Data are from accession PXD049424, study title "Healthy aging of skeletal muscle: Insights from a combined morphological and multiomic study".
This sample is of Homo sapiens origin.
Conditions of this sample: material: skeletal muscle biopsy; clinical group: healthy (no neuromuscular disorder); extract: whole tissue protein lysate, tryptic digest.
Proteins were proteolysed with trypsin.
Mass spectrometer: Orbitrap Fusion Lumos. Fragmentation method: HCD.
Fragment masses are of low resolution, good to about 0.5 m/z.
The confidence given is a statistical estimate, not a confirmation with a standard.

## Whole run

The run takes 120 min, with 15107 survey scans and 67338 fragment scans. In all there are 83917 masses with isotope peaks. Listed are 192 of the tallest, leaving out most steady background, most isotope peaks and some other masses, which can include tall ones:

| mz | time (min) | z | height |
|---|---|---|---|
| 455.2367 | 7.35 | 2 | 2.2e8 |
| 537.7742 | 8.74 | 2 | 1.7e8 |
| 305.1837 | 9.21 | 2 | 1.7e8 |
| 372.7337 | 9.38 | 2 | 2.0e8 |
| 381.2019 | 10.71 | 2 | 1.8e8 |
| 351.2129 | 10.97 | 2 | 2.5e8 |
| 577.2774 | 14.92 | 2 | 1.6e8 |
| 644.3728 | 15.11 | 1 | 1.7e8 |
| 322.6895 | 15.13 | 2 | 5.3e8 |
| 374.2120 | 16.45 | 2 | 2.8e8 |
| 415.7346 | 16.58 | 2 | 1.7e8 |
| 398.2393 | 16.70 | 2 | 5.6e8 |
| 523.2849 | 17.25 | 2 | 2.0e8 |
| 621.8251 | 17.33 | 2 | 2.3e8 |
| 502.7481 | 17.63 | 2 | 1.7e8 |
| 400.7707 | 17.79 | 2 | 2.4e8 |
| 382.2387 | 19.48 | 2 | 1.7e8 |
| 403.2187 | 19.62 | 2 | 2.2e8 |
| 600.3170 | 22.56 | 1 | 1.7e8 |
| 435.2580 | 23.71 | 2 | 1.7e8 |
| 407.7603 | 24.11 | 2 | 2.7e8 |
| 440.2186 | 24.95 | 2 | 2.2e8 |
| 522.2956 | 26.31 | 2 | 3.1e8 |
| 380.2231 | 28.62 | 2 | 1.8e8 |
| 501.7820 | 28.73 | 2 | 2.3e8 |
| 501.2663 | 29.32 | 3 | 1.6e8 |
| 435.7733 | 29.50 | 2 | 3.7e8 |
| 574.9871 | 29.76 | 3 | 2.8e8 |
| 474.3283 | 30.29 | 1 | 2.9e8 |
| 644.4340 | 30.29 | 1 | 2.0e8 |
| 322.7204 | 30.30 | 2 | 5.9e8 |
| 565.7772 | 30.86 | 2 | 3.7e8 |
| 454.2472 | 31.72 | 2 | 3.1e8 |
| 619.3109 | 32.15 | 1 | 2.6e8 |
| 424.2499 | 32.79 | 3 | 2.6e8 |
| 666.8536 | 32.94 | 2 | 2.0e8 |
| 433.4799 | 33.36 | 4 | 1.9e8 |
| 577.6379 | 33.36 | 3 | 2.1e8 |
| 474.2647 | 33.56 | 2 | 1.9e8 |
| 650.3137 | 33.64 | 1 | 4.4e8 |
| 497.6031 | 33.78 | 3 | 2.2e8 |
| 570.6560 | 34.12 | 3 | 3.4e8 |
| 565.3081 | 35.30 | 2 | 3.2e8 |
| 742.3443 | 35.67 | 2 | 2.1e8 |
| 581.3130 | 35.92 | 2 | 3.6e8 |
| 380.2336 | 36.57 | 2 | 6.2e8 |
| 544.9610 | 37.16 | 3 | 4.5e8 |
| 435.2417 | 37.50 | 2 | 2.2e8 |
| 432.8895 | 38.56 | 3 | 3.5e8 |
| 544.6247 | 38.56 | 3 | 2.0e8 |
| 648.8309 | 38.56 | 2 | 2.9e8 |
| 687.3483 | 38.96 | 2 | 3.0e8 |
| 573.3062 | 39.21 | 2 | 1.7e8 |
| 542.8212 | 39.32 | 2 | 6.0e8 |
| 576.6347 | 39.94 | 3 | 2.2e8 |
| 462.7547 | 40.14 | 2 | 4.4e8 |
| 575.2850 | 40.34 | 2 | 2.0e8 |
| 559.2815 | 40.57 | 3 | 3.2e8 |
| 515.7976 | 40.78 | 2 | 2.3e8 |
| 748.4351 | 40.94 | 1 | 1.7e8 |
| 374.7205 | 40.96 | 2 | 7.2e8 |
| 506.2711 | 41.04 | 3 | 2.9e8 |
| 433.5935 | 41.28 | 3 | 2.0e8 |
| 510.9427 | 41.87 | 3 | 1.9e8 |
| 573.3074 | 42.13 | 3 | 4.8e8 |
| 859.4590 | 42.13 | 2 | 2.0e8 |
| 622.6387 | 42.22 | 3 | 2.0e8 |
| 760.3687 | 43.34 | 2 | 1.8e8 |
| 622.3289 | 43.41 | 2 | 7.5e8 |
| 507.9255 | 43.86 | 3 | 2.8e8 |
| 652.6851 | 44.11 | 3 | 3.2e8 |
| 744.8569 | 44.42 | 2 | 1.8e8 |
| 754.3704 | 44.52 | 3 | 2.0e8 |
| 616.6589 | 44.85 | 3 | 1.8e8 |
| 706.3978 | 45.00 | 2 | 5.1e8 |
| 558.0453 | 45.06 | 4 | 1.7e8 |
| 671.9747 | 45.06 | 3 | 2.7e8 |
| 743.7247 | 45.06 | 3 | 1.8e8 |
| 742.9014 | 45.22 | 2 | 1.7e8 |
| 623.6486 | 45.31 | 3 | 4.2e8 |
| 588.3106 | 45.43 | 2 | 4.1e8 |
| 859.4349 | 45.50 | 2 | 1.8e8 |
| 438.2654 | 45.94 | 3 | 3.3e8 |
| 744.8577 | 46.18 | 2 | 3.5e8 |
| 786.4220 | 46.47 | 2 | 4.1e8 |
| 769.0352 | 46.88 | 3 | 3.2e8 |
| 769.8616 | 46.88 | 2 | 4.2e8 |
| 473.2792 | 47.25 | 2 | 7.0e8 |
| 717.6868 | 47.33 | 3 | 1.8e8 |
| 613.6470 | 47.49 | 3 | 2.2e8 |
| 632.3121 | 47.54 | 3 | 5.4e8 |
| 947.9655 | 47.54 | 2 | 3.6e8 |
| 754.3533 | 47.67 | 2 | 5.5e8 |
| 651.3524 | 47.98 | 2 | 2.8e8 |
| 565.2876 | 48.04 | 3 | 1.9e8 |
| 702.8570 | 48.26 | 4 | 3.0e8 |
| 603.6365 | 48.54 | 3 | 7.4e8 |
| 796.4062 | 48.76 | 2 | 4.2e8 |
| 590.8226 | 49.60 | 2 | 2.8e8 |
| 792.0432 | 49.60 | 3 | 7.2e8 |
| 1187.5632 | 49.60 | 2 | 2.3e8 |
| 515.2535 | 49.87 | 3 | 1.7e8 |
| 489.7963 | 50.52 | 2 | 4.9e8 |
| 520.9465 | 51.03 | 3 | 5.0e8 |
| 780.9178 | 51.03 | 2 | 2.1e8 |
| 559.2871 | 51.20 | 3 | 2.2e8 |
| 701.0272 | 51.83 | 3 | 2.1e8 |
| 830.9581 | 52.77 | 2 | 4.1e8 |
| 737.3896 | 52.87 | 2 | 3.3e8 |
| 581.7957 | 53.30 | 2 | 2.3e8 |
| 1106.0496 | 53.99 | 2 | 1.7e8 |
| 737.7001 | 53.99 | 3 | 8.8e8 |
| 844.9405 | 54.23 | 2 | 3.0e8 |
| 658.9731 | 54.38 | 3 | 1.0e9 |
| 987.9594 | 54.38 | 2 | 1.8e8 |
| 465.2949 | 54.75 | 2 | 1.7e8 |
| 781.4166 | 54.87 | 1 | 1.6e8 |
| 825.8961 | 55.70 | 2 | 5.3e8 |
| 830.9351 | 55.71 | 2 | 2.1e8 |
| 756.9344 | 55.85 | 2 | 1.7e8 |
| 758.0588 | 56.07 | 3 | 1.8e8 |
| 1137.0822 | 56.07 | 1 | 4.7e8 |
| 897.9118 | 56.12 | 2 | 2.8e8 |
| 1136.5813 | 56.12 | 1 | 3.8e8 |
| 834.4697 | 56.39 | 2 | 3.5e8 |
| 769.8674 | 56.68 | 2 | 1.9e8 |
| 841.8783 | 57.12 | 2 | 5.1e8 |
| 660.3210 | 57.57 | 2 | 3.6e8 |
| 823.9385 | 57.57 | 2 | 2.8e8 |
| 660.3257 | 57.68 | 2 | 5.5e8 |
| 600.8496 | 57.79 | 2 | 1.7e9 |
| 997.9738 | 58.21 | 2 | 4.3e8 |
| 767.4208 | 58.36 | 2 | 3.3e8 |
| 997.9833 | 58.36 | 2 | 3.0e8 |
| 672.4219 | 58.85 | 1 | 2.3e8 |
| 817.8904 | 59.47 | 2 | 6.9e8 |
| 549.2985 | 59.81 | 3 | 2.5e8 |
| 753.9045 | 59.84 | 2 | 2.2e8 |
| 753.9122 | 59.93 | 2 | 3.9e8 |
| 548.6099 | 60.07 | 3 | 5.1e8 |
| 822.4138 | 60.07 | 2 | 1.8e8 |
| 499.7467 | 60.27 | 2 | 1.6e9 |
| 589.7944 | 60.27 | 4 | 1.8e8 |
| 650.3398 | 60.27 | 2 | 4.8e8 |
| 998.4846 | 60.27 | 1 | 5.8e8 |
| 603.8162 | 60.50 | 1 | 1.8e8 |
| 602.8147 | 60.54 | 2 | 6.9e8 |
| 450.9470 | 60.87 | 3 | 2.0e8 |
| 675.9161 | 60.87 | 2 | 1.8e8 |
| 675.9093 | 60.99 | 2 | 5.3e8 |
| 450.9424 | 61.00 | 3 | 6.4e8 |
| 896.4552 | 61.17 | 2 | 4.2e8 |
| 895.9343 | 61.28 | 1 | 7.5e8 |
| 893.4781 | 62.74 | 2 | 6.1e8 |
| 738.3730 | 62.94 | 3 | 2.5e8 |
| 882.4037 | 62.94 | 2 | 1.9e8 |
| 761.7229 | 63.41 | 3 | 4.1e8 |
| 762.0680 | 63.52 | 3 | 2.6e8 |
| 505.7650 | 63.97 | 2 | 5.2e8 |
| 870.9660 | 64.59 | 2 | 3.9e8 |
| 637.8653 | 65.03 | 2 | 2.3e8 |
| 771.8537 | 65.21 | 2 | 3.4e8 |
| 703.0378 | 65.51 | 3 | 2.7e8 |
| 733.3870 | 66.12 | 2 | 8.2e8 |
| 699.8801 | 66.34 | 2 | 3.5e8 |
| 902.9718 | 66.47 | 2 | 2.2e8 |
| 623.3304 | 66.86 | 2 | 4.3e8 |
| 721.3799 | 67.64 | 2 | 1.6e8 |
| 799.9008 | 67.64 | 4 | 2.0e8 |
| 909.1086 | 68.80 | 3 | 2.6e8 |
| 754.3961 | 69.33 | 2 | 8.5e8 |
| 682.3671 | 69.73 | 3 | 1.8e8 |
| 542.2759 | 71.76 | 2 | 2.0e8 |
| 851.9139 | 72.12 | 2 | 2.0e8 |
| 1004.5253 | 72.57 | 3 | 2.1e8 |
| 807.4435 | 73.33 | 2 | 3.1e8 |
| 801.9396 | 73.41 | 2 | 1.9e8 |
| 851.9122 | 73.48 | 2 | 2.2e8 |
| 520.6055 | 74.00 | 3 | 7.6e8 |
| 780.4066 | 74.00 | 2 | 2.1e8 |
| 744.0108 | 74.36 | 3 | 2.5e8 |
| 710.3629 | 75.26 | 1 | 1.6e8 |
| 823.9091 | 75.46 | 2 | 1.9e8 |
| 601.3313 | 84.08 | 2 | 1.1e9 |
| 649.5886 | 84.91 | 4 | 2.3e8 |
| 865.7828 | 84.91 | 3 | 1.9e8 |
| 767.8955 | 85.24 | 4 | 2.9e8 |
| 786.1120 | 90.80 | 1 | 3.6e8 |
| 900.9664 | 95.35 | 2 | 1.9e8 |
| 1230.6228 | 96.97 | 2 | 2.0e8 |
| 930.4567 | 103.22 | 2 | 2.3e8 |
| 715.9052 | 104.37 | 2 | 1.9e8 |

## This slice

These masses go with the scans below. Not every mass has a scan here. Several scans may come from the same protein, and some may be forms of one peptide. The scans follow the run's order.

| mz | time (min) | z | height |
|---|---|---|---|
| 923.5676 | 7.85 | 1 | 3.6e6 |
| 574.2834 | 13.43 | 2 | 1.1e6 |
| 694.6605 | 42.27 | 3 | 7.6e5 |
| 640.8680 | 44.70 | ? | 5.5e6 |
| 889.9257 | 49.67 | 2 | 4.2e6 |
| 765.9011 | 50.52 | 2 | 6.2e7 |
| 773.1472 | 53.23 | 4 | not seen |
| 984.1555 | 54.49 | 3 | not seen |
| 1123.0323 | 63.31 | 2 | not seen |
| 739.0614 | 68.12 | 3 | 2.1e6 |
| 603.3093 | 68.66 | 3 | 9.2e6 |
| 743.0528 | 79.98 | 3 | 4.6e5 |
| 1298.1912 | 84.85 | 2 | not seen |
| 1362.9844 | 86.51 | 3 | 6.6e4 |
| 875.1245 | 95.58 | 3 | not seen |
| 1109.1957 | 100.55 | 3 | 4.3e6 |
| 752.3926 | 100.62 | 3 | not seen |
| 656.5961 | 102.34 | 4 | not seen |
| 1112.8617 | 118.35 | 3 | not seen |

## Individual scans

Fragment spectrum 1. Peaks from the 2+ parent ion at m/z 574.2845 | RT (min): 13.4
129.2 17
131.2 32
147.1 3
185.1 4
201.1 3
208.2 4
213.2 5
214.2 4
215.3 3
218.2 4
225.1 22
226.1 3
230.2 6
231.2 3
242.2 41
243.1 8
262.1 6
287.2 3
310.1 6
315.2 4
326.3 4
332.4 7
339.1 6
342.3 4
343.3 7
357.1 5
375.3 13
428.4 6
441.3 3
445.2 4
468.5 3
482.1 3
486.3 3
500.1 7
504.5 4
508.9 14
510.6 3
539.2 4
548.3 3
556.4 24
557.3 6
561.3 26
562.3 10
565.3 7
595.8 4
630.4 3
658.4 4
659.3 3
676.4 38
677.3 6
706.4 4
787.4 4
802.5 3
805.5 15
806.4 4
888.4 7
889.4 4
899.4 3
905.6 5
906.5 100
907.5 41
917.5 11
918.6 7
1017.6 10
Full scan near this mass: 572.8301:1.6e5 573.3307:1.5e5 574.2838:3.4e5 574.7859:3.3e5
Fragment assignments:
y2: 262.1
y3: 375.3
y4: 504.5
y5: 561.3
y6: 676.4
y7: 805.5
y8: 906.5
b2: 242.2
b3: 343.3
y4-H2O: 486.3
y6-H2O: 658.4
y7-H2O: 787.4
y8-H2O: 888.4
y9-NH3: 1017.6
y9-H2O(2+): 508.9
b2-NH3: 225.1
b3-NH3: 326.3
a3: 315.2
y5 isotope: 562.3
y6 isotope: 677.3
y7 isotope: 806.4
y8 isotope: 907.5
Proposed sequence: LQTES[+27.9949]GELSR
How sure: 90%
From: Myosin-7B (MYH7B, A7E2Y1)

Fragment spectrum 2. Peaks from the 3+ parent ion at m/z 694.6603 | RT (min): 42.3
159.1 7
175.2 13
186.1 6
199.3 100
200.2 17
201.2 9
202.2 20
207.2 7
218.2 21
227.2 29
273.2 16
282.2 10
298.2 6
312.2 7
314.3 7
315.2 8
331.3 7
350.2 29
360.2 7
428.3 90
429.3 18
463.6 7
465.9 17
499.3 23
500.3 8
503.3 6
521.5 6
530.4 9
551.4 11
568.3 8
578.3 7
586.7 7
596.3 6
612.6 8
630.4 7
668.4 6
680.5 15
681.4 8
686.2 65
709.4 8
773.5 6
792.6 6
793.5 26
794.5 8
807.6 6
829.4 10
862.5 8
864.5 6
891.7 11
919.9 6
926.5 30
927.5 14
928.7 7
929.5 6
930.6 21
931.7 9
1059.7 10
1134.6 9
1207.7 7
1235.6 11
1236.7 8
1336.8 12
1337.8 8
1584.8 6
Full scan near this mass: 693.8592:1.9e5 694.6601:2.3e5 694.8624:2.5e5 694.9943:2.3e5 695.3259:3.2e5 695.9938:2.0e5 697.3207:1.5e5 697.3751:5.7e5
Fragment assignments:
y2: 218.2
y3: 331.3
y6: 612.6
y8: 1134.6
y9: 1235.6
y10: 1336.8
b2: 227.2
b8-H2O: 829.4
b9-H2O(2+): 465.9
a2: 199.3
y4 or b4: 428.3
b5 or y5: 499.3
y9 isotope: 1236.7
y10 isotope: 1337.8
Proposed sequence: IISNASC[+57.0215]TTNC[+305.0682]LAPLAK
How sure: 75%
From: Glyceraldehyde-3-phosphate dehydrogenase (GAPDH, P04406), if the peptide is right

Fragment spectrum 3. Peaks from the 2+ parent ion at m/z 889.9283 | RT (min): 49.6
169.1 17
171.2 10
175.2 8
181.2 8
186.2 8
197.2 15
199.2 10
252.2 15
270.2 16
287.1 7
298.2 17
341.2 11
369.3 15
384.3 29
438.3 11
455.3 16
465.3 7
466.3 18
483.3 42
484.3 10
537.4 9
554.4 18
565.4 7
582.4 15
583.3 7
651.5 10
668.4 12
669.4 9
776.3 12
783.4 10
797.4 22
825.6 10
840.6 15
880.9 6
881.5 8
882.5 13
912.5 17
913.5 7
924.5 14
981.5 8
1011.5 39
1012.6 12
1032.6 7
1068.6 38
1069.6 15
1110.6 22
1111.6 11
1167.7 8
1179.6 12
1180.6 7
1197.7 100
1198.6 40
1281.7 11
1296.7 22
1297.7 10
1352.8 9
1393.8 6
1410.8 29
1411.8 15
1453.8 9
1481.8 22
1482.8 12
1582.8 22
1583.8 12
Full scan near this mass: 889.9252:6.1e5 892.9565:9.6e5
Fragment assignments:
y1: 175.2
y2: 583.3
y4: 797.4
y5: 912.5
y6: 1011.5
y7: 1110.6
y8: 1197.7
y9: 1296.7
y10: 1410.8
y11: 1481.8
y12: 1582.8
y13(2+): 840.6
b2: 197.2
b3: 298.2
b4: 369.3
b5: 483.3
b6: 582.4
y8-H2O: 1179.6
y10-NH3: 1393.8
b5-H2O: 465.3
b5-NH3: 466.3
b6-NH3: 565.4
b7-H2O: 651.5
a2: 169.1
a3: 270.2
a4: 341.2
a5: 455.3
a6: 554.4
precursor-H2O(2+): 880.9
b5 isotope: 484.3
y5 isotope: 913.5
y6 isotope: 1012.6
y7 isotope: 1111.6
y8 isotope: 1198.6
y9 isotope: 1297.7
y10 isotope: 1411.8
y11 isotope: 1482.8
y12 isotope: 1583.8
Proposed sequence: VPTANVSVVDLTC[+305.0682]R
How sure: 90%
From: Glyceraldehyde-3-phosphate dehydrogenase (GAPDH, P04406)

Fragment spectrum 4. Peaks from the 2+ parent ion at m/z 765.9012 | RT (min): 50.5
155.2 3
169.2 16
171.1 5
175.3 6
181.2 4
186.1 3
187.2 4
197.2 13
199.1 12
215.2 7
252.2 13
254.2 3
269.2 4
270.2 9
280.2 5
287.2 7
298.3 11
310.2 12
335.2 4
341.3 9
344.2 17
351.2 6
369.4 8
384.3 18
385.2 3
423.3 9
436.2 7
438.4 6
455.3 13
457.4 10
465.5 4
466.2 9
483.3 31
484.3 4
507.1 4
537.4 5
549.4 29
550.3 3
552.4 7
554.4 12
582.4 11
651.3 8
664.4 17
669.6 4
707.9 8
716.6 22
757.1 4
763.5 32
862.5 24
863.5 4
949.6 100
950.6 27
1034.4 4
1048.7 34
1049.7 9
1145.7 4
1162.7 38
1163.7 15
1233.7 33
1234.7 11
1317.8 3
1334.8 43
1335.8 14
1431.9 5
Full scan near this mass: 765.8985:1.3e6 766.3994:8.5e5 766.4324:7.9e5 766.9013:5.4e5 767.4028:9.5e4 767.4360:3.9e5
Relative to scan 3, the neutral mass is about 248.05 Da lighter. Recurring here: scan 3's b2, b3, b4, b5, b6 and y1. Shifted by that mass: that scan's y2 to 335.2, y4 to 549.4, y5 to 664.4, y6 to 763.5, y7 to 862.5.
Fragment assignments:
y1: 175.3
y2: 335.2
y3: 436.2
y4: 549.4
y5: 664.4
y6: 763.5
y7: 862.5
y8: 949.6
y9: 1048.7
y10: 1162.7
y11: 1233.7
y12: 1334.8
y13: 1431.9
y13(2+): 716.6
b2: 197.2
b3: 298.3
b4: 369.4
b5: 483.3
b6: 582.4
b7: 669.6
y10-NH3: 1145.7
y12-NH3: 1317.8
b3-H2O: 280.2
b4-H2O: 351.2
b5-H2O: 465.5
a2: 169.2
a3: 270.2
a4: 341.3
a5: 455.3
a6: 554.4
b5-NH3 or y8-H2O(2+): 466.2
precursor-H2O(2+): 757.1
b5 isotope: 484.3
y4 isotope: 550.3
y7 isotope: 863.5
y8 isotope: 950.6
y9 isotope: 1049.7
y10 isotope: 1163.7
y11 isotope: 1234.7
y12 isotope: 1335.8
Proposed sequence: VPTANVSVVDLTC[+57.0215]R
How sure: 99%
From: Glyceraldehyde-3-phosphate dehydrogenase (GAPDH, P04406)

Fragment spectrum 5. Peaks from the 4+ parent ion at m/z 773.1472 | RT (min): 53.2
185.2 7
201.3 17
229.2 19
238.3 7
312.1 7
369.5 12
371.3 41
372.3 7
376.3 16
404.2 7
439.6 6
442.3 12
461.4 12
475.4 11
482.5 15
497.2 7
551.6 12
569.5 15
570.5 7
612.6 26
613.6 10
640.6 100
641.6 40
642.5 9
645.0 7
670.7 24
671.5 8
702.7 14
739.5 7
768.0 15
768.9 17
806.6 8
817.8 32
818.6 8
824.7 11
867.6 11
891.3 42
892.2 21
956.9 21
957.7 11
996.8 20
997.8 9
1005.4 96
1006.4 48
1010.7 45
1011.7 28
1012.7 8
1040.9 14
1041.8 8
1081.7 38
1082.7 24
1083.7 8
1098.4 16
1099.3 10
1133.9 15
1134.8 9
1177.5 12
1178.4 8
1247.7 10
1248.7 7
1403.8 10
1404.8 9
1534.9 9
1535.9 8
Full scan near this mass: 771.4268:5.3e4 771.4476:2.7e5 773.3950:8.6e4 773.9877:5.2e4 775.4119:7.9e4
Fragment assignments:
y4: 461.4
y6: 739.5
y7: 867.6
y10: 1247.7
y12: 1403.8
y12(2+): 702.7
y13: 1534.9
y13(2+): 768.0
y15(2+): 891.3
y16(2+): 956.9
y17(2+): 1005.4
y17(3+): 670.7
y18(2+): 1040.9
y19(2+): 1098.4
y20(2+): 1133.9
y21(2+): 1177.5
b3(2+): 185.2
b4: 482.5
b5: 569.5
b6: 640.6
b8: 824.7
b10: 1010.7
b11: 1081.7
b2-H2O: 238.3
b5-H2O: 551.6
b8-H2O: 806.6
a6: 612.6
b7(2+) or b3: 369.5
y14(2+) or y22(3+): 817.8
precursor-H2O(4+): 768.9
b5 isotope: 570.5
b6 isotope: 641.6
b10 isotope: 1011.7
b11 isotope: 1082.7
y12 isotope: 1404.8
y13 isotope: 1535.9
Proposed sequence: RVIISAPSADAPMFVMGVNHEKYDNSLK
How sure: 99%
From: Glyceraldehyde-3-phosphate dehydrogenase (GAPDH, P04406)

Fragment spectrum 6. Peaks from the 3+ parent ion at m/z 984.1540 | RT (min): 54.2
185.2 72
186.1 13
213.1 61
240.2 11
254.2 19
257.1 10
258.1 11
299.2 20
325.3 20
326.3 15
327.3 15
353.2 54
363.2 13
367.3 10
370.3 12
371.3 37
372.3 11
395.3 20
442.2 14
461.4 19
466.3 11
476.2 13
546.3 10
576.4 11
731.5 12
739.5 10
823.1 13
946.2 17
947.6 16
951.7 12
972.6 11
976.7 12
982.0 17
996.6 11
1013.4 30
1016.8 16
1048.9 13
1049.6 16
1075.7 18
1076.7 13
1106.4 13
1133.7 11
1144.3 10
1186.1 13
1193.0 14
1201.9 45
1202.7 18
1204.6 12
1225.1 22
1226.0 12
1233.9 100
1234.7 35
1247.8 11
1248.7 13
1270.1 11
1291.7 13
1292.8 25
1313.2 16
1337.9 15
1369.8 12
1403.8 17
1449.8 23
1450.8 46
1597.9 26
Fragment assignments:
y4: 461.4
y5: 576.4
y8: 996.6
y9: 1133.7
y10: 1248.7
y17(2+): 1013.4
y18(2+): 1048.9
y22(2+): 1233.9
y22(3+): 823.1
y23(2+): 1270.1
y24(2+): 1313.2
y25(2+): 1369.8
b2: 213.1
b4-H2O: 395.3
b5-H2O: 466.3
a2: 185.2
y6(2+) or b8(2+): 370.3
b8 or y6: 739.5
y19(2+) or b21(2+): 1106.4
Proposed sequence: VIISAPSADAPMFVM[+15.9949]GVN[+0.9840]HEKYDNSLK
How sure: 55%
Other candidates: VIISAPSADAPM[+15.9949]FVMGVN[+0.9840]HEKYDNSLK (confidence 25%)
Too few site-determining ions to place the modification firmly.
From: Glyceraldehyde-3-phosphate dehydrogenase (GAPDH, P04406), if the peptide is right

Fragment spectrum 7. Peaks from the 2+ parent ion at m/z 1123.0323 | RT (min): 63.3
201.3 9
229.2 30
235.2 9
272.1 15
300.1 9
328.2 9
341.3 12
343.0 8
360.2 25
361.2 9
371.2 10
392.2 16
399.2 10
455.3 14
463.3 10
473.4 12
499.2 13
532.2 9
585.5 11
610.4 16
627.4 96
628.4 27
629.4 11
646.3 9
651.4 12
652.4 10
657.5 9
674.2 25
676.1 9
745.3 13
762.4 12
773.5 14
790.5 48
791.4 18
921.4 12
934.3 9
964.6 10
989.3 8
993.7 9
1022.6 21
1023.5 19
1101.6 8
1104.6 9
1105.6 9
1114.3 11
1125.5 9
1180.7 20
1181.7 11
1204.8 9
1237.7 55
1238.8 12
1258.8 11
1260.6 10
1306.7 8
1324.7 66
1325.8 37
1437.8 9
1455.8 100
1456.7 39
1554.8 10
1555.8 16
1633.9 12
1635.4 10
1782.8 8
Fragment assignments:
y3: 361.2
y6: 628.4
y7: 791.4
b2: 229.2
b3: 392.2
b4: 463.3
b7: 790.5
b11: 1104.6
b13: 1306.7
y2-H2O: 272.1
y6-H2O: 610.4
y8-NH3: 921.4
b6-NH3: 674.2
a7: 762.4
y7-H2O or b7-NH3: 773.5
y6 isotope: 629.4
Proposed sequence: DLYANNVLSGGTTM[+15.9949]YPGIADR as its M+1 isotope
How sure: 30%
From: Actin, alpha cardiac muscle 1 (ACTC1, P68032) (or a close relative), if the peptide is right

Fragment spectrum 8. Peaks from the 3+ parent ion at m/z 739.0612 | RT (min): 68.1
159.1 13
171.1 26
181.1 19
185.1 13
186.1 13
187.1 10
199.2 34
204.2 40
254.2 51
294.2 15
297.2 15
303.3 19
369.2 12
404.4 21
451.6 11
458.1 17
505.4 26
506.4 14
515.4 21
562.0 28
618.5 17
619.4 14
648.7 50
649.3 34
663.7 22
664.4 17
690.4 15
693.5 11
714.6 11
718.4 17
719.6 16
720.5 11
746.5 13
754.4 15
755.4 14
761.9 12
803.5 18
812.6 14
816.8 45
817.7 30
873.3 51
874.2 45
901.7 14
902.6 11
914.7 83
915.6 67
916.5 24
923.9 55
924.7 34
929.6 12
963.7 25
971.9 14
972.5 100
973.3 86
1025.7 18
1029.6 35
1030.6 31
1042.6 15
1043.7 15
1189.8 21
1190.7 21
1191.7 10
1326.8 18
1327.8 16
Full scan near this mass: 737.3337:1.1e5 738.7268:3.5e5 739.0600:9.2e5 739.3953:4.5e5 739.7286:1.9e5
Fragment assignments:
y2: 204.2
y3: 303.3
y4: 404.4
y5: 505.4
y6: 618.5
y7: 746.5
y9: 914.7
y9(2+): 458.1
y10: 1043.7
y12(2+): 664.4
y15(2+): 816.8
y16(2+): 873.3
y17(2+): 923.9
y18(2+): 972.5
b2: 159.1
b4: 369.2
b10: 1025.7
y18-H2O(2+): 963.7
b3-H2O: 254.2
Proposed sequence: ASLPTLGFTHFQ[+0.9840]PAQLTTVGK
How sure: 80%
From: Adenylosuccinate lyase (ADSL, P30566), if the peptide is right

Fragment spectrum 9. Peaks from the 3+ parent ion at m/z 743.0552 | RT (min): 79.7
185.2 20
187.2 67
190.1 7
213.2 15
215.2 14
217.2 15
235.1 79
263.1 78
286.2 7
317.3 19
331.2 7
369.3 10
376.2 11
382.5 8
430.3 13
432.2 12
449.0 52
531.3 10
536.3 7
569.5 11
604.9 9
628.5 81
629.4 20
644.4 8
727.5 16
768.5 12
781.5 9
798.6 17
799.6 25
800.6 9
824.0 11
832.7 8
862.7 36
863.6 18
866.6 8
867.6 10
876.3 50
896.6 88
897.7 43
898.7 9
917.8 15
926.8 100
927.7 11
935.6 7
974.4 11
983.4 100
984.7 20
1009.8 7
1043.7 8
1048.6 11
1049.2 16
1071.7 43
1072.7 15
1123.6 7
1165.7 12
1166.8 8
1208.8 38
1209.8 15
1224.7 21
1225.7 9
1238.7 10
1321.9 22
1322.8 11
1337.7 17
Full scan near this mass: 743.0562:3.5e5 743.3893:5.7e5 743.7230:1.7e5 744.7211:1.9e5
Fragment assignments:
y3: 317.3
y4: 430.3
y5: 531.3
y6: 628.5
y7: 727.5
y8: 798.6
y10: 1071.7
y11: 1208.8
y11(2+): 604.9
y12: 1321.9
y14(2+): 768.5
y15(2+): 832.7
y16(2+): 876.3
y17(2+): 926.8
y18(2+): 983.4
y19(2+): 1048.6
b2: 263.1
b3: 376.2
y8-NH3: 781.5
y17-H2O(2+): 917.8
a2: 235.1
y6 isotope: 629.4
y10 isotope: 1072.7
y11 isotope: 1209.8
y12 isotope: 1322.8
Proposed sequence: MMITSQDVLHSWAVPTLGLK
How sure: 99%
From: Cytochrome c oxidase subunit 2 (MT-CO2, P00403)

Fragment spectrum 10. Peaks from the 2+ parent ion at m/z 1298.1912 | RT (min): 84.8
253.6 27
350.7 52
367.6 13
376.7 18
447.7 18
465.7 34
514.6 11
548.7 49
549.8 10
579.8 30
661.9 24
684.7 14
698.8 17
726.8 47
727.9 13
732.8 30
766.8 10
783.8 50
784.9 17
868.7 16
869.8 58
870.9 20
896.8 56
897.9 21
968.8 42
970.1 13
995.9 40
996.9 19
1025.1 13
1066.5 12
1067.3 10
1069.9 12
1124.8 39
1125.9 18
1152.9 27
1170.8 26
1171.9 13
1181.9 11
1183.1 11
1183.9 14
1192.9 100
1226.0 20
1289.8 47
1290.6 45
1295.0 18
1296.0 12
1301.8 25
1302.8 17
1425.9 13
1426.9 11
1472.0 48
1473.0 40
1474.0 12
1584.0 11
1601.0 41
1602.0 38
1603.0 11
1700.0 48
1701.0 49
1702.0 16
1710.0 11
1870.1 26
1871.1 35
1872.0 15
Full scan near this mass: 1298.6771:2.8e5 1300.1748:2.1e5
Fragment assignments:
y3: 376.7
y4: 447.7
y5: 548.7
y7: 732.8
y8: 869.8
y9: 968.8
y10: 1069.9
y11: 1170.8
y12: 1301.8
y14: 1472.0
y15: 1601.0
y16: 1700.0
y18: 1870.1
b3: 350.7
b4: 465.7
b5: 579.8
b6: 726.8
b7: 783.8
b8: 896.8
b9: 995.9
b10: 1124.8
b11: 1181.9
b12: 1295.0
b13: 1425.9
b7-NH3: 766.8
a6: 698.8
a8: 868.7
y20(2+) or b20-H2O(2+): 1066.5
y5 isotope: 549.8
b6 isotope: 727.9
b7 isotope: 784.9
y8 isotope: 870.9
b8 isotope: 897.9
b9 isotope: 996.9
b10 isotope: 1125.9
y11 isotope: 1171.9
b12 isotope: 1296.0
y12 isotope: 1302.8
b13 isotope: 1426.9
y14 isotope: 1473.0
y15 isotope: 1602.0
y16 isotope: 1701.0
Proposed sequence: VIHDNFGIVEGLMTTVHAITATQK
How sure: 99%
From: Glyceraldehyde-3-phosphate dehydrogenase (GAPDH, P04406)

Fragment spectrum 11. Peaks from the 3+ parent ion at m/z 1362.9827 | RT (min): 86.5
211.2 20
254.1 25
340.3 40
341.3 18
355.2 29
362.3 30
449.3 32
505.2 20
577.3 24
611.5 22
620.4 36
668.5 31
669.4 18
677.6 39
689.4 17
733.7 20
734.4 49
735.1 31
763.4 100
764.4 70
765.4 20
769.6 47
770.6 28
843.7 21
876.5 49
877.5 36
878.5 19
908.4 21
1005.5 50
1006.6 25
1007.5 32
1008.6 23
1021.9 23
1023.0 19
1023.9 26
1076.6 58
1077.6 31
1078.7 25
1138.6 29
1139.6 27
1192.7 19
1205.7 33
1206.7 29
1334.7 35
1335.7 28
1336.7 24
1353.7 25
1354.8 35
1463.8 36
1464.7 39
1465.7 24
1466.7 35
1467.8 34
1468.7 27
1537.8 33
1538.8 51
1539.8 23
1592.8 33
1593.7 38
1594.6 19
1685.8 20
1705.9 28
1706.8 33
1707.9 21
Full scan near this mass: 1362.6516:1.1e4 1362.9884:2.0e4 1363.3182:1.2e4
Fragment assignments:
y4: 362.3
y5: 449.3
y6: 577.3
y8: 763.4
y9: 876.5
y10: 1005.5
y11: 1076.6
y12: 1205.7
y13: 1334.7
y14: 1463.8
y15: 1592.8
y16: 1705.9
b2: 254.1
b3: 355.2
b6: 620.4
b10: 1007.5
b11: 1138.6
b14(2+): 734.4
b15: 1538.8
b16: 1685.8
b16(2+): 843.7
b19(2+): 1021.9
y22-H2O(2+): 1192.7
y7-NH3 or b7-H2O: 689.4
y10 isotope: 1006.6
b10 isotope: 1008.6
y11 isotope: 1077.6
y12 isotope: 1206.7
y13 isotope: 1335.7
y14 isotope: 1464.7
b15 isotope: 1539.8
y15 isotope: 1593.7
y16 isotope: 1706.8
Proposed sequence: RPTPPASGNEMTN[+0.9840]LAFELDPLELEEEEAELGEQSGSAK
How sure: 70%
Other candidates: RPTPPASGNEMTNLAFELDPLELEEEEAELGEQSGSAK as its M+1 isotope (confidence 15%); RPTPPASGN[+0.9840]EMTNLAFELDPLELEEEEAELGEQSGSAK (confidence 10%)
From: Isoform 2 of Voltage-dependent L-type calcium channel subunit beta-1 (CACNB1, Q02641-2)

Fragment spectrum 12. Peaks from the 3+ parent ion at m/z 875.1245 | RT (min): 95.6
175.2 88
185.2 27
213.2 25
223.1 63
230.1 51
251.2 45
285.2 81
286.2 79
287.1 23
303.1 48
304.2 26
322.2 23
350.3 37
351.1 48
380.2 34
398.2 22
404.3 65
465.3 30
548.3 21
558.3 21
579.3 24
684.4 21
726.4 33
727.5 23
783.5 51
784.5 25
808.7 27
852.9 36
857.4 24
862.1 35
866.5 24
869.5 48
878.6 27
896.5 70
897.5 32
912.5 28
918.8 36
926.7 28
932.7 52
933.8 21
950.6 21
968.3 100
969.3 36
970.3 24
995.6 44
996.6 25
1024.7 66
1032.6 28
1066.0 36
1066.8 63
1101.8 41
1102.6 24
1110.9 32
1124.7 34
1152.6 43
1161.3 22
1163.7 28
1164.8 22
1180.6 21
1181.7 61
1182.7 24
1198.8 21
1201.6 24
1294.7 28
Fragment assignments: nothing assigned
Proposed sequence: no reliable match

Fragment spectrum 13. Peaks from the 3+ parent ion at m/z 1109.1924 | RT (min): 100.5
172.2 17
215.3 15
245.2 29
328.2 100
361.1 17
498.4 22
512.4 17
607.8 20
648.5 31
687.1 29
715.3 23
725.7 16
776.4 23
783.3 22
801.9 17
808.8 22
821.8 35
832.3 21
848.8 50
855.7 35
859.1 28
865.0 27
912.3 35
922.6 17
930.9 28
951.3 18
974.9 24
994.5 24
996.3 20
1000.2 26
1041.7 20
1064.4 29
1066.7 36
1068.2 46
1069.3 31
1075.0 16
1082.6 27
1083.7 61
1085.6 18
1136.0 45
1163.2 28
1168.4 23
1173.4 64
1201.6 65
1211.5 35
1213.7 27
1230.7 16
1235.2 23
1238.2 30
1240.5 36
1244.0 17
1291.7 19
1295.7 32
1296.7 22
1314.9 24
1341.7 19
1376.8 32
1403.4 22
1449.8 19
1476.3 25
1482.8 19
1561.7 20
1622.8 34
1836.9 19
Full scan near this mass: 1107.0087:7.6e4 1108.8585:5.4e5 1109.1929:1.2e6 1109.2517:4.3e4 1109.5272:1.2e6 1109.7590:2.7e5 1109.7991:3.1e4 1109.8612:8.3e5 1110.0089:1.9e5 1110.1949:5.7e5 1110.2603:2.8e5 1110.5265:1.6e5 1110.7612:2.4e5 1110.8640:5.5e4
Fragment assignments:
y9: 1082.6
y10: 1213.7
y11: 1376.8
y13: 1622.8
y24(2+): 1449.8
y25(3+): 1000.2
b2: 215.3
b3: 328.2
b5: 498.4
b7: 725.7
b17(2+): 974.9
b26(2+): 1561.7
y5-NH3: 512.4
y21-H2O(2+): 1291.7
b10-H2O: 1066.7
b12-NH3: 1295.7
y17(2+) or y9-H2O: 1064.4
b12-NH3 isotope: 1296.7
Proposed sequence: VDIVAINDPFIDLNYM[+15.9949]VYMFQYDSTHGK as its M+1 isotope
How sure: 50%
From: Glyceraldehyde-3-phosphate dehydrogenase (GAPDH, P04406), if the peptide is right

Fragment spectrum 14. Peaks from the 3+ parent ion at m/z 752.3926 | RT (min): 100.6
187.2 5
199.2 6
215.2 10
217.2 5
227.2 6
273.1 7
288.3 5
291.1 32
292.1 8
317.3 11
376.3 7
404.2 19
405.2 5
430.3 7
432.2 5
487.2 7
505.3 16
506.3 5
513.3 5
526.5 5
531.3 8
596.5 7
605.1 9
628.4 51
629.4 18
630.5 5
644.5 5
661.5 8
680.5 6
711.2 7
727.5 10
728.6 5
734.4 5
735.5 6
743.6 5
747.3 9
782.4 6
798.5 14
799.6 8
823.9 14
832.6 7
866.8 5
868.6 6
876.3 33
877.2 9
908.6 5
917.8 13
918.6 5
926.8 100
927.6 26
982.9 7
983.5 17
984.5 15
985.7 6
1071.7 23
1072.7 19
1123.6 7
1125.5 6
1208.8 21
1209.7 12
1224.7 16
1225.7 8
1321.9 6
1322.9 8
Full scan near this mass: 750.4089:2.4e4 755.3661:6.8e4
Against scan 9, the neutral mass is about 28.01 Da heavier. Recurring here: that scan's y10, y11, y11(2+), y12, y15(2+), y16(2+), y17(2+) and y18(2+). Moved by the same mass: scan 9's b2 to 291.1, b3 to 404.2.
Fragment assignments:
y3: 317.3
y4: 430.3
y5: 531.3
y6: 628.4
y7: 727.5
y8: 798.5
y10: 1071.7
y11: 1208.8
y11(2+): 605.1
y12: 1321.9
y12(2+): 661.5
y13(2+): 711.2
y15(2+): 832.6
y16(2+): 876.3
y17(2+): 926.8
y18(2+): 983.5
b2: 291.1
b3: 404.2
b4: 505.3
b2-H2O: 273.1
b4-H2O: 487.2
a3: 376.3
b3 isotope: 405.2
b4 isotope: 506.3
y6 isotope: 629.4
y7 isotope: 728.6
y8 isotope: 799.6
y10 isotope: 1072.7
y11 isotope: 1209.7
Proposed sequence: [+27.9949]-MMITSQDVLHSWAVPTLGLK
How sure: 85%
From: Cytochrome c oxidase subunit 2 (MT-CO2, P00403)

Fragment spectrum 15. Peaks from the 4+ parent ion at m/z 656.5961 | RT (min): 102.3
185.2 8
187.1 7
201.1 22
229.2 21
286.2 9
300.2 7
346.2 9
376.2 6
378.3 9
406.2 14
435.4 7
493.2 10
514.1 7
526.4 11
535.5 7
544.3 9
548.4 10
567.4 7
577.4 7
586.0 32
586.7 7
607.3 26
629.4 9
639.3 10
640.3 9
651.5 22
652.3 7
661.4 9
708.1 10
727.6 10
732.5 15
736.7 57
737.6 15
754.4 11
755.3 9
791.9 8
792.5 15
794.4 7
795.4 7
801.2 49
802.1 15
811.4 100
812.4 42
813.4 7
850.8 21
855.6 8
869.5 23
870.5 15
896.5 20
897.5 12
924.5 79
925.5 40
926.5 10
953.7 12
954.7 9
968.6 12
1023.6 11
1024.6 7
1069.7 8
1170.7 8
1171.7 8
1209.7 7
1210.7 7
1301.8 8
Against scan 10, the neutral mass is about 27.99 Da heavier. The peaks in common include that scan's y3, y5, y7, y8, y9, y10, y11 and y12. Moved by the same mass: that scan's b3 to 378.3, b4 to 493.2, b5 to 607.3, b6 to 754.4, b7 to 811.4.
Fragment assignments:
y3: 376.2
y5: 548.4
y6: 661.4
y7: 732.5
y8: 869.5
y8(2+): 435.4
y9: 968.6
y10: 1069.7
y10(2+): 535.5
y11: 1170.7
y11(2+): 586.0
y12: 1301.8
y12(2+): 651.5
y13(2+): 708.1
y14(2+): 736.7
y15(2+): 801.2
y16(2+): 850.8
y16(3+): 567.4
b3: 378.3
b4: 493.2
b5: 607.3
b6: 754.4
b7: 811.4
b7(2+): 406.2
b8: 924.5
b9: 1023.6
b11: 1209.7
b7-NH3: 794.4
a8: 896.5
b13(2+) or y14-H2O(2+): 727.6
precursor-H2O(4+): 652.3
b7 isotope: 812.4
y8 isotope: 870.5
b8 isotope: 925.5
b9 isotope: 1024.6
y11 isotope: 1171.7
Proposed sequence: [+27.9949]-VIHDNFGIVEGLMTTVHAITATQK
How sure: 90%
From: Glyceraldehyde-3-phosphate dehydrogenase (GAPDH, P04406)

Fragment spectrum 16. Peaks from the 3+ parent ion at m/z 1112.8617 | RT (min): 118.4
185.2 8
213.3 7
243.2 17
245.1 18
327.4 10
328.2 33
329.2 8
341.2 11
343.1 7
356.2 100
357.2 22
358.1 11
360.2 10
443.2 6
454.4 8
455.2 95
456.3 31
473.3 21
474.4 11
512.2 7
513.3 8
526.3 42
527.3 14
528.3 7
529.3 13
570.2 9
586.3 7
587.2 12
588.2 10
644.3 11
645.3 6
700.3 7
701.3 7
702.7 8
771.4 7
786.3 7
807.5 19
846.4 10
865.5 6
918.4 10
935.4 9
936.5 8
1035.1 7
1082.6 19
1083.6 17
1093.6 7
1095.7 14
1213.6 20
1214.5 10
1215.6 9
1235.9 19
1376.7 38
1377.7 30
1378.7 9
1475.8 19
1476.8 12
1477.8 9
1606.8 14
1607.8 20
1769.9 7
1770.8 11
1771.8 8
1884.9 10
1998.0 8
Fragment assignments:
y3: 341.2
y5: 529.3
y6: 644.3
y7: 807.5
y8: 935.4
y9: 1082.6
y10: 1213.6
y11: 1376.7
y12: 1475.8
y13: 1606.8
y14: 1769.9
b2: 243.2
b3: 356.2
b4: 455.2
b5: 526.3
y8-NH3: 918.4
a3: 328.2
b3 isotope: 357.2
b4 isotope: 456.3
b5 isotope: 527.3
y10 isotope: 1214.5
y11 isotope: 1377.7
y12 isotope: 1476.8
Proposed sequence: [+27.9949]-VDIVAINDPFIDLNYMVYMFQYDSTHGK
How sure: 90%
From: Glyceraldehyde-3-phosphate dehydrogenase (GAPDH, P04406)

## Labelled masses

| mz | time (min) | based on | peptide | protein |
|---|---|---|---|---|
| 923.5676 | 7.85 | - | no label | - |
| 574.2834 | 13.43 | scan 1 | LQTES[+27.9949]GELSR | MYH7B |
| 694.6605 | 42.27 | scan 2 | IISNASC[+57.0215]TTNC[+305.0682]LAPLAK (uncertain) | GAPDH, if the peptide is right |
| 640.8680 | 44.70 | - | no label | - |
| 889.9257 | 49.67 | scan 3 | VPTANVSVVDLTC[+305.0682]R | GAPDH |
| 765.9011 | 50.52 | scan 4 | VPTANVSVVDLTC[+57.0215]R | GAPDH |
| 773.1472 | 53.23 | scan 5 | RVIISAPSADAPMFVMGVNHEKYDNSLK | GAPDH |
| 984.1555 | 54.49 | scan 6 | VIISAPSADAPMFVM[+15.9949]GVN[+0.9840]HEKYDNSLK (uncertain) | GAPDH, if the peptide is right |
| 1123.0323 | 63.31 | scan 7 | DLYANNVLSGGTTM[+15.9949]YPGIADR as its M+1 isotope (only a guess) | ACTC1 (or a close relative), if the peptide is right |
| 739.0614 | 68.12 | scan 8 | ASLPTLGFTHFQ[+0.9840]PAQLTTVGK (uncertain) | ADSL, if the peptide is right |
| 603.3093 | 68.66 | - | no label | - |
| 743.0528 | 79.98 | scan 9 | MMITSQDVLHSWAVPTLGLK | MT-CO2 |
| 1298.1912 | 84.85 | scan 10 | VIHDNFGIVEGLMTTVHAITATQK | GAPDH |
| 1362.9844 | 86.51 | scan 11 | RPTPPASGNEMTN[+0.9840]LAFELDPLELEEEEAELGEQSGSAK (modification uncertain) | CACNB1 |
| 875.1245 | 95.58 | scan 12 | no label | - |
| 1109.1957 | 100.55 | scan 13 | VDIVAINDPFIDLNYM[+15.9949]VYMFQYDSTHGK as its M+1 isotope (only a guess) | GAPDH, if the peptide is right |
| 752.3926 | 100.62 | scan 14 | [+27.9949]-MMITSQDVLHSWAVPTLGLK | MT-CO2 |
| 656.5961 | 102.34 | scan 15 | [+27.9949]-VIHDNFGIVEGLMTTVHAITATQK | GAPDH |
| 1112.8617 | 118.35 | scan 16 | [+27.9949]-VDIVAINDPFIDLNYMVYMFQYDSTHGK | GAPDH |

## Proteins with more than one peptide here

- Scans 3, 4, 5, 10, 15 and 16: 4 peptides of Glyceraldehyde-3-phosphate dehydrogenase (GAPDH, P04406). These scans cover residues 28-55, 118-145, 163-186 and 235-248 of its 335 residues. Scans 2, 6 and 13 may belong here too.